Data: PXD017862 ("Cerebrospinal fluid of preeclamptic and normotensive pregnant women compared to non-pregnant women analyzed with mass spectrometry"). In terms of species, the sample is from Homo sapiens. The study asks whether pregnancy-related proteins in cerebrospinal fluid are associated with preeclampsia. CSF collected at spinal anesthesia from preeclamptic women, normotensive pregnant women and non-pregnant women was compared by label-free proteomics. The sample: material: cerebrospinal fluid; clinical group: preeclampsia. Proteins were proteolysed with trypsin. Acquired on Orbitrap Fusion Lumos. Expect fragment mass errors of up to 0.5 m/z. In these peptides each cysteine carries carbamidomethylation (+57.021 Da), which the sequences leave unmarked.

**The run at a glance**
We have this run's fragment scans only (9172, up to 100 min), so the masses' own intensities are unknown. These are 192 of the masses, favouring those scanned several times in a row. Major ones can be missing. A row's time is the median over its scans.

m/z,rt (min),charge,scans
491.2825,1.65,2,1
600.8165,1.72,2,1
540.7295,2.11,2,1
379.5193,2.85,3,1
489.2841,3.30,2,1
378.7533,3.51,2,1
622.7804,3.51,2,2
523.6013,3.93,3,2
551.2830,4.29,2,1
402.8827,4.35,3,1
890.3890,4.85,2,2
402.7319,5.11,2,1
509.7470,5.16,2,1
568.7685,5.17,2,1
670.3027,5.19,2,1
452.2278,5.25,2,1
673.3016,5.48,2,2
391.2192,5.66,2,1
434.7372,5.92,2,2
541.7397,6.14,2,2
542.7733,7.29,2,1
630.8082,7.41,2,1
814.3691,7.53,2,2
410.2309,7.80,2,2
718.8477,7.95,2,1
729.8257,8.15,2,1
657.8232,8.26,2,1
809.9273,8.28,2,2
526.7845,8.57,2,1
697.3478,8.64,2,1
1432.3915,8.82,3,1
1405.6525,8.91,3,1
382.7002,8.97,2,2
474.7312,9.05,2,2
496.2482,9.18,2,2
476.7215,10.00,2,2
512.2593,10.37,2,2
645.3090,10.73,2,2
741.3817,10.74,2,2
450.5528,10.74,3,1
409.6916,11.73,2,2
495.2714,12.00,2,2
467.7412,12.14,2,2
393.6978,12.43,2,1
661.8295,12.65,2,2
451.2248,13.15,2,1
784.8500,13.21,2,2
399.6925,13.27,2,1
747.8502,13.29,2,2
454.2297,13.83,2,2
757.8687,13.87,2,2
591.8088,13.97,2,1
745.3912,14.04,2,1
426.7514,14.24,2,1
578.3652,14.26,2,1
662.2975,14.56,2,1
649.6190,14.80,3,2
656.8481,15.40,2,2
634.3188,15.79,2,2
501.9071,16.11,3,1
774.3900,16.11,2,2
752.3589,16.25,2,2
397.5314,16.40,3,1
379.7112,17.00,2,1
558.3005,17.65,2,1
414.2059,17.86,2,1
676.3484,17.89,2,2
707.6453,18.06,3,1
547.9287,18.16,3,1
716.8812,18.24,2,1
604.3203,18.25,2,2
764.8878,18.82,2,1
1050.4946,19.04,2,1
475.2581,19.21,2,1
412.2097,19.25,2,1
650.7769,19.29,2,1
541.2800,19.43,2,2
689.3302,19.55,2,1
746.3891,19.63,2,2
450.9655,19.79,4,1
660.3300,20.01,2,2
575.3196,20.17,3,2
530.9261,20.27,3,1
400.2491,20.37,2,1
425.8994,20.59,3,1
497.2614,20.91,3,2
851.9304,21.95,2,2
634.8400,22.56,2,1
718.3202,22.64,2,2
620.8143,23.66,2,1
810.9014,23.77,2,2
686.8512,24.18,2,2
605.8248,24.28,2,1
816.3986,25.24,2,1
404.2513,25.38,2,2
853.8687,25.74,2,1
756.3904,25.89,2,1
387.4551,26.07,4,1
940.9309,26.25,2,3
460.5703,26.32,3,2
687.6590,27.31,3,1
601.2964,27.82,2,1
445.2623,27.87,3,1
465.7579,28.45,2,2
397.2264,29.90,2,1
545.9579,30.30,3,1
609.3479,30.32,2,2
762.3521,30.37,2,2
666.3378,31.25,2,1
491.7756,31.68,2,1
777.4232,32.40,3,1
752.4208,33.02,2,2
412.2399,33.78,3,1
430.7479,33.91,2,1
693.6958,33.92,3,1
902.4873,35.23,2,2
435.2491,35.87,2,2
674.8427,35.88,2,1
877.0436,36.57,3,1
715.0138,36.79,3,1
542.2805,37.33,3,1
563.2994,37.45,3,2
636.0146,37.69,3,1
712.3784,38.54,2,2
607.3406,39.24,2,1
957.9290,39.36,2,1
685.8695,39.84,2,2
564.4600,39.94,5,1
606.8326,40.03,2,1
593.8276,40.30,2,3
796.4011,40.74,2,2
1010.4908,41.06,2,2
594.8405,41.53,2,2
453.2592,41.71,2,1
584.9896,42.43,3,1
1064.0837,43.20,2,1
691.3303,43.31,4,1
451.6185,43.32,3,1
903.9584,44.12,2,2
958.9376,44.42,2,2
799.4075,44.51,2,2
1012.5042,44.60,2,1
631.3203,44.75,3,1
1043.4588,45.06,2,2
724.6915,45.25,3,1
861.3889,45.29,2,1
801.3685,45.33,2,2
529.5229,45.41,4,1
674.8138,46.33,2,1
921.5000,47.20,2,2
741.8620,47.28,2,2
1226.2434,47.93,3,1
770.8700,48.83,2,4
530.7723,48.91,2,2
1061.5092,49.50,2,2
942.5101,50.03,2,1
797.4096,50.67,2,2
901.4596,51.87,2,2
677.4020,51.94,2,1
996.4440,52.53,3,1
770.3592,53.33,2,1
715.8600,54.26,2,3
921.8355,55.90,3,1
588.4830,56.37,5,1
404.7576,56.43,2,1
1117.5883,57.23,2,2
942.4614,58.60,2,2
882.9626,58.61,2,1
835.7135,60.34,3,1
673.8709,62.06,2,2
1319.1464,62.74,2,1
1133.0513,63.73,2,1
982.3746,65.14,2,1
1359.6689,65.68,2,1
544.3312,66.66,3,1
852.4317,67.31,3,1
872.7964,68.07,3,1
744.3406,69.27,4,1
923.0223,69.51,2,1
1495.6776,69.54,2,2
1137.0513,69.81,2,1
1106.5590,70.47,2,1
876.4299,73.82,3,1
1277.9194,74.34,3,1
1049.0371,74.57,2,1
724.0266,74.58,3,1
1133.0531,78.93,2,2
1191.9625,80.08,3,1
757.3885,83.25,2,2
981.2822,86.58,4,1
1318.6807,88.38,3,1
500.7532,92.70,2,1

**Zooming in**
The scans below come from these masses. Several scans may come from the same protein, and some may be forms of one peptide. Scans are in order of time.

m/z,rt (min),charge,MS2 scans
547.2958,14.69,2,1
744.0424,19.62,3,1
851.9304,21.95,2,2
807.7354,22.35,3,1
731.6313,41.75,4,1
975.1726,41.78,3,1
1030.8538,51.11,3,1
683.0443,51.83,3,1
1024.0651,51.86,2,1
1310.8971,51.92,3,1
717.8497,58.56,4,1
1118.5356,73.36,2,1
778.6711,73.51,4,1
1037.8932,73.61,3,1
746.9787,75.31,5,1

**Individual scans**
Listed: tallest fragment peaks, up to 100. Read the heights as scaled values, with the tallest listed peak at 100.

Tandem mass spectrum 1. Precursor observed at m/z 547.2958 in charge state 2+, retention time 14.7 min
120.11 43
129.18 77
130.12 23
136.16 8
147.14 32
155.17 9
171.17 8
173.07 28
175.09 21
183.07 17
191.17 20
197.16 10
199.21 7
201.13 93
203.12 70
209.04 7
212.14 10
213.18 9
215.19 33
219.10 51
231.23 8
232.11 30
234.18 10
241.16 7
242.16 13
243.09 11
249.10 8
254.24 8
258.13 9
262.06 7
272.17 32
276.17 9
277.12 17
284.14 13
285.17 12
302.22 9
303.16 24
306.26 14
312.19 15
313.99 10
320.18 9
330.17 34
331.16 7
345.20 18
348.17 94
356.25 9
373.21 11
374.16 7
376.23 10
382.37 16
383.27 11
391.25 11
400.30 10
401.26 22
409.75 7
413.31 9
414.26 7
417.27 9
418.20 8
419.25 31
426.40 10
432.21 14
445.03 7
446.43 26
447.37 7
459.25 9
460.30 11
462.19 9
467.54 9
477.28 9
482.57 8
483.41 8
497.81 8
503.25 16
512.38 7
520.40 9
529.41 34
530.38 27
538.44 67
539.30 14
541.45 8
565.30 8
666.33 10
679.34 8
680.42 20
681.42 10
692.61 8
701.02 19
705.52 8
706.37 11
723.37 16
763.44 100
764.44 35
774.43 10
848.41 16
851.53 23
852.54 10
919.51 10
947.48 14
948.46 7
Peak assignments: 147.14: y1 +K, 446.43: y4 +GEL, 201.13: b2 +EA, 348.17: b3 +F, 419.25: b4 +A, 947.48: b9, 129.18: y1-H2O, 183.07: b2-H2O, 330.17: b3-H2O, 401.26: b4-H2O, 173.07: a2, 320.18: a3, 391.25: a4, 538.44: p-H2O++, 120.11: imm. F, 948.46: b9 M+1
Proposed peptide: EAFATKGELK (prob. 80%)
Protein: Zinc finger protein 579 (ZNF579, Q8NAF0), if the peptide is right

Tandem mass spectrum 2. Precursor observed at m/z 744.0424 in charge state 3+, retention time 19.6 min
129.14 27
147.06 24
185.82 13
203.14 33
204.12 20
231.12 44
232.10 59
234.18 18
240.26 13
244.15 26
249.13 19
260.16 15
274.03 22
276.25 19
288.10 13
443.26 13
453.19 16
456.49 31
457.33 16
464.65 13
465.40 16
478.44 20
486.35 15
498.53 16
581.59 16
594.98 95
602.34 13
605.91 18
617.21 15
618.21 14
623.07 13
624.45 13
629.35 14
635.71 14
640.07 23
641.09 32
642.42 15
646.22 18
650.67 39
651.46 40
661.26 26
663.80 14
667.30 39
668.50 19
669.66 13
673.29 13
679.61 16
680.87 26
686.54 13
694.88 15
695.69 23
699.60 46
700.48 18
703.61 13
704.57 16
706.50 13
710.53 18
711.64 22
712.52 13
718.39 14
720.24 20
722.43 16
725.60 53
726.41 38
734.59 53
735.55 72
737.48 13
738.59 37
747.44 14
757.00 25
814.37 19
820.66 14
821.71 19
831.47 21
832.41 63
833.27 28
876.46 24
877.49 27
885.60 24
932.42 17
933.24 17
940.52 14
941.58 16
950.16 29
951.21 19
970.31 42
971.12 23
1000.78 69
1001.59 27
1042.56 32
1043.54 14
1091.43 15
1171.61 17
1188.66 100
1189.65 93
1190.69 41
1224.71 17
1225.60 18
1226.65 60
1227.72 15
Peak assignments: 147.06: y1 +K, 234.18: y2 +S, 1091.43: y11, 1188.66: y12 +P, 594.98: y12++, 651.46: y13++ +L, 735.55: y15++ +AP, 885.60: y18++ +GSR, 832.41: b8, 465.40: b9++ +P, 129.14: y1-H2O, 673.29: y7-H2O, 443.26: b4-H2O, 814.37: b8-H2O or b16++, 1042.56: b10 or b21++, 833.27: b8 M+1, 1189.65: y12 M+1
Proposed peptide: EMLSGSRAPLPGQKSSGPSESK (prob. 95%)
Protein: Transcription factor HIVEP2 (HIVEP2, P31629)

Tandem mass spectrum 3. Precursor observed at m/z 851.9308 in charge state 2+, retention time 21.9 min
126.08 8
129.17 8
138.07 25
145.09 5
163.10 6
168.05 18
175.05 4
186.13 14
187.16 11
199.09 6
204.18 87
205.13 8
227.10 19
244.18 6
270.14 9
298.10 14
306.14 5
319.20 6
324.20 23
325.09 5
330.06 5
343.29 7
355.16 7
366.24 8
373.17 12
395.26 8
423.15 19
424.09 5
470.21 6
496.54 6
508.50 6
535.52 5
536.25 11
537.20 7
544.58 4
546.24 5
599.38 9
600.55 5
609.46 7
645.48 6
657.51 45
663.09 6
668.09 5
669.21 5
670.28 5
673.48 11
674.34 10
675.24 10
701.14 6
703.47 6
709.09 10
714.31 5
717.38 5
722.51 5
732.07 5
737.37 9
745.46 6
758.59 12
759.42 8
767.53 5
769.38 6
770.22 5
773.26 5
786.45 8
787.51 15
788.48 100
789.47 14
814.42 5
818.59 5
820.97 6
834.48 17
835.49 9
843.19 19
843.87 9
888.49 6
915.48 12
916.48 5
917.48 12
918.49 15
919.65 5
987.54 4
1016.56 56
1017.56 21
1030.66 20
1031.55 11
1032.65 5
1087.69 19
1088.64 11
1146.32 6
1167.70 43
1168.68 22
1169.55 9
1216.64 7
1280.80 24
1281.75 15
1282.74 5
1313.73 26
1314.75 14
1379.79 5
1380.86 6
Peak assignments: 319.20: y3 +SGR, 788.48: y8, 917.48: y9 +E, 1030.66: y10 +L, 1167.70: y11 +H, 1280.80: y12 +L, 1379.79: y13 +V, 187.16: b2 +GE, 324.20: b3 +H, 423.15: b4 +V, 536.25: b5 +L, 673.48: b6 +H, 786.45: b7 +L, 915.48: b8 +E, 306.14: b3-H2O, 395.26: a4, 645.48: a6, 758.59: a7, 843.19: p-H2O++, 424.09: b4 M+1, 789.47: y8 M+1, 916.48: b8 M+1, 1031.55: y10 M+1, 1168.68: y11 M+1, 1281.75: y12 M+1
Proposed peptide: GEHVLHLEPGSVESGR (prob. 99%)
Protein: Semaphorin-3G (SEMA3G, Q9NS98)

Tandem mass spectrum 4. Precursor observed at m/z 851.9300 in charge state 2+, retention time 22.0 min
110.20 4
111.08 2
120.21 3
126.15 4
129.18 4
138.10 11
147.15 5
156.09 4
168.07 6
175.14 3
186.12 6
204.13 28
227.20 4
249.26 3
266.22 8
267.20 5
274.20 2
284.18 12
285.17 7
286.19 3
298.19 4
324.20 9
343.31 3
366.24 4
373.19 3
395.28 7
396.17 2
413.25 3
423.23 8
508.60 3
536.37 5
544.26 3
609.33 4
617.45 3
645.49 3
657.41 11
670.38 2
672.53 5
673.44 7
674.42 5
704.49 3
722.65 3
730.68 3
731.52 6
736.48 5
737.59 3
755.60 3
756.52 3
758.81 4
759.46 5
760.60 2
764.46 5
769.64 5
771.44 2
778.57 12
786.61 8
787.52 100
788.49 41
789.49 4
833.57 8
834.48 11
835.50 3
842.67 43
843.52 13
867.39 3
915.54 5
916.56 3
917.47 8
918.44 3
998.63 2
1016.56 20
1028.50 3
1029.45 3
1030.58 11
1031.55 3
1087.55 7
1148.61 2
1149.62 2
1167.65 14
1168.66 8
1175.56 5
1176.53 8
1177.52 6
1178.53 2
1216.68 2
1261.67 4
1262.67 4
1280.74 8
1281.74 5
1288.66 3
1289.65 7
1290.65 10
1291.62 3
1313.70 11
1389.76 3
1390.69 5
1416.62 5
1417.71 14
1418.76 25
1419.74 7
The same precursor as scan 3 and at about the same time. Recurring here: that scan's b5, b7, b8, y8, y9, y10, y11 and y12.
Peak assignments: 175.14: y1 +R, 788.49: y8, 917.47: y9 +E, 1030.58: y10 +L, 1167.65: y11 +H, 1280.74: y12 +L, 324.20: b3 +GEH, 423.23: b4 +V, 536.37: b5 +L, 786.61: b7 +HL, 915.54: b8 +E, 617.45: y6-NH3, 771.44: y8-NH3, 1262.67: y12-H2O, 395.28: a4, 645.49: a6, 842.67: p-H2O++, 110.20: imm. H, 789.49: y8 M+1, 916.56: b8 M+1, 918.44: y9 M+1, 1031.55: y10 M+1, 1168.66: y11 M+1, 1281.74: y12 M+1
Proposed peptide: GEHVLHLEPGSVESGR (prob. 98%)
Protein: Semaphorin-3G (SEMA3G, Q9NS98)

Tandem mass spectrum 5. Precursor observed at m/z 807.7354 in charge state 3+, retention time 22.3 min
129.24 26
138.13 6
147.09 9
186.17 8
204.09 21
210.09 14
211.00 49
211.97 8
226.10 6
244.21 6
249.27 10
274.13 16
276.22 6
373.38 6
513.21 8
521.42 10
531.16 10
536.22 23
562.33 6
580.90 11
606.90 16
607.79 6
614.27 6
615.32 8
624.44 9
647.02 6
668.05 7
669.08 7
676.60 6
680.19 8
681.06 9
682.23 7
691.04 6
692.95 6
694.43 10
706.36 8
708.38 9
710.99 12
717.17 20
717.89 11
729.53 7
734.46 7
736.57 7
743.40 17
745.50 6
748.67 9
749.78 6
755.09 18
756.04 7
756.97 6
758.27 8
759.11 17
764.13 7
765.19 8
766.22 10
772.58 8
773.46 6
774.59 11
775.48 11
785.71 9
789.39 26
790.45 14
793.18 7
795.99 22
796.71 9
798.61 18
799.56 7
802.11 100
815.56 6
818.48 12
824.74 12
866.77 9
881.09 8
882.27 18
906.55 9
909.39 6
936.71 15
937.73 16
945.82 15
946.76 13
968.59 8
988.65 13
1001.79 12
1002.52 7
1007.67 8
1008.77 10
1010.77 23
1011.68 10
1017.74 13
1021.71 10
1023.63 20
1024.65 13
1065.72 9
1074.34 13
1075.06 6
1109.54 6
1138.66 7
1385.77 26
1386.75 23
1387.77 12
Peak assignments: 147.09: y1 +K, 936.71: y8, 1023.63: y9 +S, 580.90: y10++ +H, 624.44: y11++ +S, 668.05: y12++ +S, 717.89: y13++ +V, 882.27: y16++ +DVD, 1010.77: y18++ +EQ, 274.13: b3 +GTD, 531.16: b5 +KE, 743.40: b14++, 1017.74: b19++, 513.21: b5-H2O, 734.46: b14-H2O++, 824.74: y15++ or b15++, 1074.34: b20++ or y19++, 802.11: p-H2O+++, 1024.65: y9 M+1
Proposed peptide: GTDKEQDVDVSSHSYTINGLKK (prob. 99%)
Protein: Neogenin (NEO1, Q92859)

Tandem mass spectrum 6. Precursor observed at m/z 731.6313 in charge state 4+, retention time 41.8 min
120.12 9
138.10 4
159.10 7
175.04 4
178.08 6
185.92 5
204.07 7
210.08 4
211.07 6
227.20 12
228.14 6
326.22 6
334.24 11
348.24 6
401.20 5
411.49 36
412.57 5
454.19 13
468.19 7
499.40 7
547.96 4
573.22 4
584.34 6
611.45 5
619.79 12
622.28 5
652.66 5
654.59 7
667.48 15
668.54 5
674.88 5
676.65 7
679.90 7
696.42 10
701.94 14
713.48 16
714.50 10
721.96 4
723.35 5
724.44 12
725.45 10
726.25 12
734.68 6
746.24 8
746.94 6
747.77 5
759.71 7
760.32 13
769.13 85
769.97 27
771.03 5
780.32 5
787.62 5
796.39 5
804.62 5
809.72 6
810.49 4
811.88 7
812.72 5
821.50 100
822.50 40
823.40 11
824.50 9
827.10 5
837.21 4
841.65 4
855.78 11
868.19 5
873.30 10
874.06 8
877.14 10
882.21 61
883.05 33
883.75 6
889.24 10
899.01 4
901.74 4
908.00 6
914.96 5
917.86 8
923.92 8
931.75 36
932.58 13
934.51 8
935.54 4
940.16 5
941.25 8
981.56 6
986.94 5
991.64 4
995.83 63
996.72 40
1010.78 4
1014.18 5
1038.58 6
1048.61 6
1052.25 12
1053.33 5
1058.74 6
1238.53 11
Peak assignments: 175.04: y1 +R, 499.40: y4 +PNL, 667.48: y6 +PA, 334.24: y6++, 724.44: y7 +G, 821.50: y8 +P, 411.49: y8++, 934.51: y9 +L, 468.19: b5, 713.48: b8 +SSA, 769.13: b15++, 882.21: b17++ +PE, 931.75: b18++ +V, 995.83: b19++ +Q, 1052.25: b20++ +L, 701.94: b20+++, 760.32: b15-H2O++ or b15-NH3++, 668.54: y6 M+1, 822.50: y8 M+1, 935.54: y9 M+1
Proposed peptide: HGSGESSAPLRVETQPEVQLPGPAPNLR (prob. 99%)
Protein: Neogenin (NEO1, Q92859)

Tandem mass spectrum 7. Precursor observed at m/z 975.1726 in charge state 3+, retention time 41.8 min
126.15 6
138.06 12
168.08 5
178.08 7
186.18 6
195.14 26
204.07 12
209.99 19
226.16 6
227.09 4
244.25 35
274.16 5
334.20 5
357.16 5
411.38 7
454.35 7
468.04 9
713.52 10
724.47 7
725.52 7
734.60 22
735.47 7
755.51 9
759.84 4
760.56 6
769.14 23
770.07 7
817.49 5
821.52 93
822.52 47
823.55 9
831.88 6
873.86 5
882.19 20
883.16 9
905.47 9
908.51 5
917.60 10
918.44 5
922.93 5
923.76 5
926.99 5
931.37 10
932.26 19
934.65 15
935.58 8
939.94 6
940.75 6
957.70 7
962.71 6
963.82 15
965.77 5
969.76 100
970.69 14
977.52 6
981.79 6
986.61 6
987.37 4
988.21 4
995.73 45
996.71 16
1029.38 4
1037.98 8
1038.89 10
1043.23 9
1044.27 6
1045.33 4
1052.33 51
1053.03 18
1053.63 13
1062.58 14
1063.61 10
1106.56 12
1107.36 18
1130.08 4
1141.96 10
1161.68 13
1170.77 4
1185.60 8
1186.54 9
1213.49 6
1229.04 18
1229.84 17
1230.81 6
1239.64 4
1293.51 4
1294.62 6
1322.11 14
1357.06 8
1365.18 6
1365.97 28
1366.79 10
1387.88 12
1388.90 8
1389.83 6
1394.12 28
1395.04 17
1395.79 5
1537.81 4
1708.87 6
Same neutral mass as scan 6, in a different charge state and at about the same time. Shared peaks include that scan's b18++, b19++, b20++, y6++, y7, y8, y8++ and y9.
Peak assignments: 334.20: y6++, 724.47: y7 +G, 821.52: y8 +P, 411.38: y8++, 934.65: y9 +L, 1062.58: y10 +Q, 1161.68: y11 +V, 1387.88: y13 +PE, 1106.56: y20++, 1141.96: y21++ +A, 1229.04: y23++ +SS, 1293.51: y24++ +E, 1322.11: y25++ +G, 1365.18: y26++ +S, 1394.12: y27++ +G, 195.14: b2 +HG, 713.52: b8, 357.16: b8++, 769.14: b15++, 817.49: b16++ +P, 882.19: b17++ +E, 931.37: b18++ +V, 995.73: b19++ +Q, 1052.33: b20++ +L, 905.47: b10-H2O, 986.61: b19-H2O++, 1043.23: b20-H2O++, 468.04: y9++ or b5, 917.60: y9-NH3 or b27+++, 822.52: y8 M+1, 935.58: y9 M+1, 1063.61: y10 M+1, 1388.90: y13 M+1
Proposed peptide: HGSGESSAPLRVETQPEVQLPGPAPNLR (prob. 99%)
Protein: Neogenin (NEO1, Q92859)

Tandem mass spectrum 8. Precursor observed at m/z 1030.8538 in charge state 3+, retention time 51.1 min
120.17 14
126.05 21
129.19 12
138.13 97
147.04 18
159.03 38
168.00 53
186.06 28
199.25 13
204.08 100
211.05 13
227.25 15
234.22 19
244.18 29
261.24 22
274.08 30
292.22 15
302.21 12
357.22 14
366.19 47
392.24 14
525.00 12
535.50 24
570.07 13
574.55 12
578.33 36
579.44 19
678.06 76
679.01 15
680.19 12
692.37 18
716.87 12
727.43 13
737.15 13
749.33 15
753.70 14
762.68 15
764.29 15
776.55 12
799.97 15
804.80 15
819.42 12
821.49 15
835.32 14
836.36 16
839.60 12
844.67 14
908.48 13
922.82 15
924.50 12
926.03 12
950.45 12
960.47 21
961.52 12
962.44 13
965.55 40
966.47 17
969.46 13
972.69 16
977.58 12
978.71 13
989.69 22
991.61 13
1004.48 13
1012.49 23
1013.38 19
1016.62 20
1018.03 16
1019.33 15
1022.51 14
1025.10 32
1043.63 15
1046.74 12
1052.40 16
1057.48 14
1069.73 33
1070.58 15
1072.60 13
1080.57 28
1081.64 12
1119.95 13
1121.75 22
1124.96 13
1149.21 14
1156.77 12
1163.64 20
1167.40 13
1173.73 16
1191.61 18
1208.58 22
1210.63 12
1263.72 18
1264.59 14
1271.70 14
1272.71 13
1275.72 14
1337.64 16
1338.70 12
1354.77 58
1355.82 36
Peak assignments: 234.22: y2 +SK, 1069.73: y10, 1156.77: y11 +S, 1354.77: y13 +PT, 678.06: y13++, 727.43: y14++ +V, 1271.70: y24++, 574.55: b11++, 819.42: b15++, 129.19: y1-H2O, 147.04: y1 or a2, 972.69: y9 or y18++, 1025.10: p-H2O+++, 120.17: imm. F, 159.03: imm. W, 1070.58: y10 M+1, 1355.82: y13 M+1
Proposed peptide: SSTWSMTAHGTTFELVPTSPPKDVTVVSK (prob. 99%)
Protein: Neogenin (NEO1, Q92859)

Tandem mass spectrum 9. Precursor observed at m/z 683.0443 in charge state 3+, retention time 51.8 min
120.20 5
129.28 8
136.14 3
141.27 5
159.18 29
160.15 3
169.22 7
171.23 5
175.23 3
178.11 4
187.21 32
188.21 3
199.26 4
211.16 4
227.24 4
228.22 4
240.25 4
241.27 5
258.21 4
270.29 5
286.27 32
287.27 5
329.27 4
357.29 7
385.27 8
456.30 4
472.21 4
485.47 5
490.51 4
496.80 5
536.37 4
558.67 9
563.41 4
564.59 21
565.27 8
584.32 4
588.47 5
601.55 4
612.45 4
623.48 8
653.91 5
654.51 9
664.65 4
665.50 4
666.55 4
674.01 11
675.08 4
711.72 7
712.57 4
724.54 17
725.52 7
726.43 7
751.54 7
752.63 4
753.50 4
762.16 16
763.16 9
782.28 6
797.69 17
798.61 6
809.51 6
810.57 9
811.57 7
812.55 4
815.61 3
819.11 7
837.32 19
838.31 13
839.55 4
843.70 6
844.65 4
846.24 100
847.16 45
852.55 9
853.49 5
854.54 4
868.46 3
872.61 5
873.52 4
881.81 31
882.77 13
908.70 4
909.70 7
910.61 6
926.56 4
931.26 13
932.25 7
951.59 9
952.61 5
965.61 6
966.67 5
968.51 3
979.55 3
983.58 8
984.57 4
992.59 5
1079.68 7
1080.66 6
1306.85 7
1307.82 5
Peak assignments: 563.41: y4, 751.54: y6 +ST, 852.55: y7 +T, 965.61: y8 +L, 1079.68: y9 +N, 1306.85: y12 +GGL, 762.16: y14++ +TD, 797.69: y15++ +A, 846.24: y16++ +P, 564.59: y16+++, 881.81: y17++ +A, 931.26: y18++ +V, 187.21: b2 +SV, 286.27: b3 +V, 357.29: b4 +A, 968.51: b11, 129.28: y1-H2O, 159.18: a2, 258.21: a3, 120.20: imm. F, 752.63: y6 M+1, 853.49: y7 M+1, 1080.66: y9 M+1, 1307.82: y12 M+1
Proposed peptide: SVVAPATDGGLNLTSTFLRK (prob. 99%)
Protein: Prostaglandin-H2 D-isomerase (PTGDS, P41222)

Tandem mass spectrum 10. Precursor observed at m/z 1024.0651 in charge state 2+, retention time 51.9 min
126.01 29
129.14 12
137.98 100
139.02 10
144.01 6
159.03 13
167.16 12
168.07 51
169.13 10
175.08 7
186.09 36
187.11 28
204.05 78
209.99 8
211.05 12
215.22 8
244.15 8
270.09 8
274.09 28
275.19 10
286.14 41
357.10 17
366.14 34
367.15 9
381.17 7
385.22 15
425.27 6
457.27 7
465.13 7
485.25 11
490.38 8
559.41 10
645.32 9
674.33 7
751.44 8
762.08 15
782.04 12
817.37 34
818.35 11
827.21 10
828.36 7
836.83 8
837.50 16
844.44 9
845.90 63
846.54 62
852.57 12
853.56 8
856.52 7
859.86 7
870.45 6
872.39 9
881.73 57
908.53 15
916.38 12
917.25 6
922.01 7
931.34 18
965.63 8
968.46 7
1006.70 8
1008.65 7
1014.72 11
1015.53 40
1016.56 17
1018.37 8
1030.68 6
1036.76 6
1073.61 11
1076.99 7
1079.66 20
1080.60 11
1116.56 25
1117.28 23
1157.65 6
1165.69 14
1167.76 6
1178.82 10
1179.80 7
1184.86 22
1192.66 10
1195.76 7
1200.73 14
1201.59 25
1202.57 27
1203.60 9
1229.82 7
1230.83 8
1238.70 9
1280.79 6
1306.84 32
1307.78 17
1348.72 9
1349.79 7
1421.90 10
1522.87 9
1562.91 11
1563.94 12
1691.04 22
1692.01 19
The same neutral mass as scan 9, in a different charge state and at about the same time. Shared peaks include scan 9's y7, y8, y9, y12, y14++, y16++, y17++ and y18++.
Peak assignments: 751.44: y6, 852.57: y7 +T, 965.63: y8 +L, 1079.66: y9 +N, 1192.66: y10 +L, 1306.84: y12 +GG, 1421.90: y13 +D, 1522.87: y14 +T, 762.08: y14++, 1691.04: y16 +PA, 845.90: y16++, 881.73: y17++ +A, 931.34: y18++ +V, 286.14: b3 +SVV, 357.10: b4 +A, 968.46: b11, 1195.76: b13 +NL, 129.14: y1-H2O, 922.01: y18-H2O++, 837.50: b10-H2O, 159.03: a2, 1167.76: a13, 853.56: y7 M+1, 1080.60: y9 M+1, 1307.78: y12 M+1, 1692.01: y16 M+1
Proposed peptide: SVVAPATDGGLNLTSTFLRK (prob. 99%)
Protein: Prostaglandin-H2 D-isomerase (PTGDS, P41222)

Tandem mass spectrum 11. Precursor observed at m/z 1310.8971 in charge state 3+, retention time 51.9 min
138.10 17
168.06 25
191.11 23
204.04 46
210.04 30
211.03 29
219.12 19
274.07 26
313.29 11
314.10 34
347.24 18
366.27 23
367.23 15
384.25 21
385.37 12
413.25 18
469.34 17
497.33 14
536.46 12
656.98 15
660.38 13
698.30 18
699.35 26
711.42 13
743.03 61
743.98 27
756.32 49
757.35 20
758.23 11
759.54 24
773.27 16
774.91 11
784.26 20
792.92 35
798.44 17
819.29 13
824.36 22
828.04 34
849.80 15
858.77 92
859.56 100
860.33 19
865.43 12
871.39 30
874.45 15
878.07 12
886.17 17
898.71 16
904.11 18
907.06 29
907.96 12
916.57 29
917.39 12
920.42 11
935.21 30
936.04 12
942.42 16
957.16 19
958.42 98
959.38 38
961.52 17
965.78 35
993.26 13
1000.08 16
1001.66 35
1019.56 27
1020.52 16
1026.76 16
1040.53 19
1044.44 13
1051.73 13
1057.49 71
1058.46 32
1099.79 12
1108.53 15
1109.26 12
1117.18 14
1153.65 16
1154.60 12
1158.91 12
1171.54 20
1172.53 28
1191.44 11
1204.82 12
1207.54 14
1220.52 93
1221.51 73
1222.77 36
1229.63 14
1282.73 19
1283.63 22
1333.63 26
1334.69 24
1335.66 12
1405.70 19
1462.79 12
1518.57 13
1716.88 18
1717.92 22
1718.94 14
Peak assignments: 699.35: y5, 756.32: y6 +G, 871.39: y7 +D, 958.42: y8 +S, 1057.49: y9 +V, 1220.52: y10 +Y, 1333.63: y11 +I, 1716.88: y16, 1001.66: y19++ +AVD, 1207.54: y23++, 219.12: b2 +SM, 347.24: b3 +Q, 1229.63: b11, 759.54: b13++ +CQ, 191.11: a2, 858.77: b15++ or y16++, 965.78: y18++ or b17++, 757.35: y6 M+1, 959.38: y8 M+1, 1058.46: y9 M+1, 1221.51: y10 M+1, 1334.69: y11 M+1, 1717.92: y16 M+1
Proposed peptide: SMQPGSDQNHFCQPTDVAVDPGTGAIYVSDGYCNSR (prob. 90%)
Protein: Peptidyl-glycine alpha-amidating monooxygenase (PAM, P19021)

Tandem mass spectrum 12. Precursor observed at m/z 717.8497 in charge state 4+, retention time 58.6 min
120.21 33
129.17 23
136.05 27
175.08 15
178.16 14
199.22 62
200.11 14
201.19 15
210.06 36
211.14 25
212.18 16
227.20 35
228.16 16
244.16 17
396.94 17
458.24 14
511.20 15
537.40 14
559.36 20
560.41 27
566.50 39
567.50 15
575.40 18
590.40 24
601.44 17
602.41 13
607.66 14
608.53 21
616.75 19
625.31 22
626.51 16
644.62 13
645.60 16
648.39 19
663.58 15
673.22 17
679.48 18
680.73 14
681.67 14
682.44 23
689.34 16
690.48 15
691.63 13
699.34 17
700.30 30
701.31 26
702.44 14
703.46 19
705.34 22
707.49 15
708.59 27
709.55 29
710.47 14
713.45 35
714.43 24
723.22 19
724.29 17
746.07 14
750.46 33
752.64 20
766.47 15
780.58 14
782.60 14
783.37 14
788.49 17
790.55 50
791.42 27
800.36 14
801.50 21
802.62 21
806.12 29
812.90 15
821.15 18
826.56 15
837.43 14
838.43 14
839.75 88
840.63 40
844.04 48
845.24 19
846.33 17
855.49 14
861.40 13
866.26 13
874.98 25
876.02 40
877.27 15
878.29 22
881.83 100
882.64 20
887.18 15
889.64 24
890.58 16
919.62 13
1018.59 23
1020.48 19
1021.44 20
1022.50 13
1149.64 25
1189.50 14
Peak assignments: 175.08: y1 +R, 590.40: y5, 703.46: y6 +L, 790.55: y7 +S, 889.64: y8 +V, 1018.59: y9 +E, 1149.64: y10 +M, 705.34: y12++ +EM, 844.04: y21+++, 881.83: y22+++ +L, 227.20: b2 +LI, 801.50: b7, 601.44: b10++ +RDE, 199.22: a2, 713.45: p-H2O++++, 136.05: imm. Y, 791.42: y7 M+1, 890.58: y8 M+1
Proposed peptide: LILNYSPRDEEEEMMEVSLDATKR (prob. 95%)
Protein: Tenascin-R (TNR, Q92752)

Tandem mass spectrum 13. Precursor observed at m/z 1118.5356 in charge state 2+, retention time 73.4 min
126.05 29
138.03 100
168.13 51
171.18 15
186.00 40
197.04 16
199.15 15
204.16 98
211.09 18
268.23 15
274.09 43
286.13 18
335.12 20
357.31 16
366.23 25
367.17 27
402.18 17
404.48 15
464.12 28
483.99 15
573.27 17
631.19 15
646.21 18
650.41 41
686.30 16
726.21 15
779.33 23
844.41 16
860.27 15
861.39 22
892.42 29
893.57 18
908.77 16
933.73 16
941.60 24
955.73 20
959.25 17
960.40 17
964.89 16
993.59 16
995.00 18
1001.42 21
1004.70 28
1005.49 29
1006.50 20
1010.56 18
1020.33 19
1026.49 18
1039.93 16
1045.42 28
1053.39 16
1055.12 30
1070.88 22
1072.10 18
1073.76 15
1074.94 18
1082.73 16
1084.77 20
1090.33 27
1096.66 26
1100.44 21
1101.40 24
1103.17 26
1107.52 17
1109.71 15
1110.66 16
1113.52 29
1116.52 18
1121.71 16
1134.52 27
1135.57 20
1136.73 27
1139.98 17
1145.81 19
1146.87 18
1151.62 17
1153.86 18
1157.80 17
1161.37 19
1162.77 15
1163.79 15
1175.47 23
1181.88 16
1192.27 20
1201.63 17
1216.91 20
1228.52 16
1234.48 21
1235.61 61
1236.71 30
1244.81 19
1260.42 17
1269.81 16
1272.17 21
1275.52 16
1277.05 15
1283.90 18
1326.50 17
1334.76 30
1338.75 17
Peak assignments: 335.12: y2 +CR, 464.12: y3 +E, 650.41: y5 +SV, 779.33: y6 +E, 892.42: y7 +L, 1005.49: y8 +L, 1134.52: y9 +E, 1235.61: y10 +T, 1334.76: y11 +V, 199.15: b2 +VV, 286.13: b3 +S, 1001.42: b10, 1116.52: y9-H2O, 268.23: b3-H2O, 367.17: b4-H2O, 171.18: a2, 357.31: a4, 1109.71: p-H2O++, 893.57: y7 M+1, 1006.50: y8 M+1, 1135.57: y9 M+1, 1236.71: y10 M+1
Proposed peptide: VVSVEDDGTVTELLESVECR (prob. 99%)
Protein: Transmembrane protein 132D (TMEM132D, Q14C87)

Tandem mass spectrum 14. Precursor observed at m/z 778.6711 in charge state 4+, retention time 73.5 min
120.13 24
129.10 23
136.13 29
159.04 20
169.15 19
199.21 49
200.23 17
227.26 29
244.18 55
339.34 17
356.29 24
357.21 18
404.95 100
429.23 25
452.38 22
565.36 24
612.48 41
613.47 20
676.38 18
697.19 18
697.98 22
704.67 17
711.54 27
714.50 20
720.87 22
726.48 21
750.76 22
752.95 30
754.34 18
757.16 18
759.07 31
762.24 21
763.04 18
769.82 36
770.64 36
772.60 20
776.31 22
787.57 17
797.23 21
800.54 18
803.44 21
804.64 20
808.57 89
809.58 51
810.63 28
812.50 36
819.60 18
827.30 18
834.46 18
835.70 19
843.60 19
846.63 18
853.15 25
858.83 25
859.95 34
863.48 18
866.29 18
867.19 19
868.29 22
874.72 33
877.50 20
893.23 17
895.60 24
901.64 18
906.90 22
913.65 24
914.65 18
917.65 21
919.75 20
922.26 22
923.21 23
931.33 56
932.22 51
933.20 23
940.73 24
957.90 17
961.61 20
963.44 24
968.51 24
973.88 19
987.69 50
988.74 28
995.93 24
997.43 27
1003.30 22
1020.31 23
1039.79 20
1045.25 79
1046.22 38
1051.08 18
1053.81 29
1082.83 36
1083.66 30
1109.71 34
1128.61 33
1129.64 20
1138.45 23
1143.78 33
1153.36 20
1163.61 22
Peak assignments: 244.18: y2 +PK, 612.48: y6, 711.54: y7 +V, 808.57: y8 +P, 404.95: y8++, 895.60: y9 +S, 227.26: b2 +LI, 356.29: b3 +E, 874.72: b14++, 931.33: b15++ +L, 987.69: b16++ +I, 1045.25: b17++ +D, 129.10: y1-H2O, 1143.78: b19-H2O++, 199.21: a2, 136.13: imm. Y, 613.47: y6 M+1, 809.58: y8 M+1
Proposed peptide: LIELDQYLDKDHYTLIDQSPVAAILPK (prob. 99%)
Protein: Ectonucleotide pyrophosphatase/phosphodiesterase family member 5 (ENPP5, Q9UJA9)

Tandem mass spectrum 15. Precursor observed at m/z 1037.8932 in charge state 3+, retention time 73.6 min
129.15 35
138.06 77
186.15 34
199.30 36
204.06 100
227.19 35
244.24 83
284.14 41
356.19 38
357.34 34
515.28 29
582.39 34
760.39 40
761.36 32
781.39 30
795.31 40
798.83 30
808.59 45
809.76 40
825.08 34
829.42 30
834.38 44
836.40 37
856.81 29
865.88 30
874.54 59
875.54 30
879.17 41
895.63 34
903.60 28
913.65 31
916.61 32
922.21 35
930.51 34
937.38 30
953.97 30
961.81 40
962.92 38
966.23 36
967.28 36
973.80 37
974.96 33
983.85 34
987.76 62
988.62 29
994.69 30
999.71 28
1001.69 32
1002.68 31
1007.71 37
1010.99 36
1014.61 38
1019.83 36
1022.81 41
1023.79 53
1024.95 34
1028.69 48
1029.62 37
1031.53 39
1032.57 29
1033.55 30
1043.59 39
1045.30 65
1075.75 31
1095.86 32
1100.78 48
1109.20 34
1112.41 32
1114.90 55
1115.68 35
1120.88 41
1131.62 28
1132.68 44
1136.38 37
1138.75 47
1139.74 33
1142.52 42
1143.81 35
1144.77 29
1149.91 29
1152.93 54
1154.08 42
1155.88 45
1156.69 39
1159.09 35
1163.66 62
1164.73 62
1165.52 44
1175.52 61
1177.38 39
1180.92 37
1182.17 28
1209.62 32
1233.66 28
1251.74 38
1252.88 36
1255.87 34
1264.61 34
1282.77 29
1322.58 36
The same neutral mass as scan 14, at another charge and at about the same time. Recurring here: scan 14's b2, b3, b14++, b16++, b17++, y2, y8 and y9.
Peak assignments: 244.24: y2 +PK, 808.59: y8, 895.63: y9 +S, 1023.79: y10 +Q, 1138.75: y11 +D, 1251.74: y12 +I, 1264.61: y22++, 1322.58: y23++ +D, 227.19: b2 +LI, 356.19: b3 +E, 874.54: b14++, 987.76: b16++ +LI, 1045.30: b17++ +D, 1109.20: b18++ +Q, 1152.93: b19++ +S, 1233.66: y12-H2O, 199.30: a2, 865.88: b14-H2O++ or b14-NH3++, 1024.95: y10 M+1, 1139.74: y11 M+1, 1252.88: y12 M+1
Proposed peptide: LIELDQYLDKDHYTLIDQSPVAAILPK (prob. 99%)
Protein: Ectonucleotide pyrophosphatase/phosphodiesterase family member 5 (ENPP5, Q9UJA9)

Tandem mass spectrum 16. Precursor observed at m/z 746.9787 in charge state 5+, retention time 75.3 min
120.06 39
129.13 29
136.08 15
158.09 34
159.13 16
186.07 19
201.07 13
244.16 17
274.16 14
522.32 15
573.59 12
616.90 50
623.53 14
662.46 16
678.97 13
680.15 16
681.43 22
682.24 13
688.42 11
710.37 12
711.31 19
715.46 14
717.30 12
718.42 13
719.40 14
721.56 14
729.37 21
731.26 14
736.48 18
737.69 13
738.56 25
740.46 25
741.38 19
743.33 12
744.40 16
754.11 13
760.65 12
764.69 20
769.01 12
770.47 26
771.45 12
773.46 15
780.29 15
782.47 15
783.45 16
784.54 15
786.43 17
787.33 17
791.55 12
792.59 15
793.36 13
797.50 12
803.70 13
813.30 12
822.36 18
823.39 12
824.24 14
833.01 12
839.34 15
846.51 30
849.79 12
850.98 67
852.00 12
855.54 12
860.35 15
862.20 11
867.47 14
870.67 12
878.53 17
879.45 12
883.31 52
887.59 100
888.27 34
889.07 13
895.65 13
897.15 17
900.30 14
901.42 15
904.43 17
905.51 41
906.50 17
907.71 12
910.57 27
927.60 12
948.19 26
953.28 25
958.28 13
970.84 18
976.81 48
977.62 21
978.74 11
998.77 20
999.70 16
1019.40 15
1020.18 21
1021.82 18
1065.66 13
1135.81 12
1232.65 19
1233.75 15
Peak assignments: 522.32: y4, 623.53: y5 +T, 770.47: y6 +F, 883.31: y7 +L, 1135.81: y9 +HD, 1232.65: y10 +P, 616.90: y10++, 953.28: y16++, 1021.82: y17++ +H, 976.81: y25+++, 186.07: b2 +NA, 688.42: b12++, 158.09: a2, 786.43: b7-H2O or y20+++, 120.06: imm. F, 771.45: y6 M+1, 1233.75: y10 M+1
Proposed peptide: NAFDDLKSLEELNLSHNNLMSLPHDLFTPLHR (prob. 99%)
Protein: Leucine-rich repeat-containing protein 4B (LRRC4B, Q9NT99)

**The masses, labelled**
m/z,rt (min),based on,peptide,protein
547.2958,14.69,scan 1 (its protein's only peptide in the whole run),EAFATKGELK (uncertain),"ZNF579, if the peptide is right (rests on one peptide)"
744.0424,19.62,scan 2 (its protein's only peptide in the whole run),EMLSGSRAPLPGQKSSGPSESK,HIVEP2 (rests on one peptide)
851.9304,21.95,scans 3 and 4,GEHVLHLEPGSVESGR,SEMA3G
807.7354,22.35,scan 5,GTDKEQDVDVSSHSYTINGLKK,NEO1
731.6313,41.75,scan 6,HGSGESSAPLRVETQPEVQLPGPAPNLR,NEO1
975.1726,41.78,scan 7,HGSGESSAPLRVETQPEVQLPGPAPNLR,NEO1
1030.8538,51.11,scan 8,SSTWSMTAHGTTFELVPTSPPKDVTVVSK,NEO1
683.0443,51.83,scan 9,SVVAPATDGGLNLTSTFLRK,PTGDS
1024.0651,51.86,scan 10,SVVAPATDGGLNLTSTFLRK,PTGDS
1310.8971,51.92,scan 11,SMQPGSDQNHFCQPTDVAVDPGTGAIYVSDGYCNSR,PAM
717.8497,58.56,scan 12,LILNYSPRDEEEEMMEVSLDATKR,TNR
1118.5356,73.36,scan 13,VVSVEDDGTVTELLESVECR,TMEM132D
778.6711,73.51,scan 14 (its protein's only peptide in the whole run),LIELDQYLDKDHYTLIDQSPVAAILPK,ENPP5 (rests on one peptide)
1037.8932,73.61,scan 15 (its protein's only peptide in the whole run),LIELDQYLDKDHYTLIDQSPVAAILPK,ENPP5 (rests on one peptide)
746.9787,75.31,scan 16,NAFDDLKSLEELNLSHNNLMSLPHDLFTPLHR,LRRC4B

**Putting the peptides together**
- Scans 5, 6, 7 and 8: 3 peptides of Neogenin (NEO1, Q92859). These scans cover residues 519-546, 580-601 and 938-966 of its 1461 residues.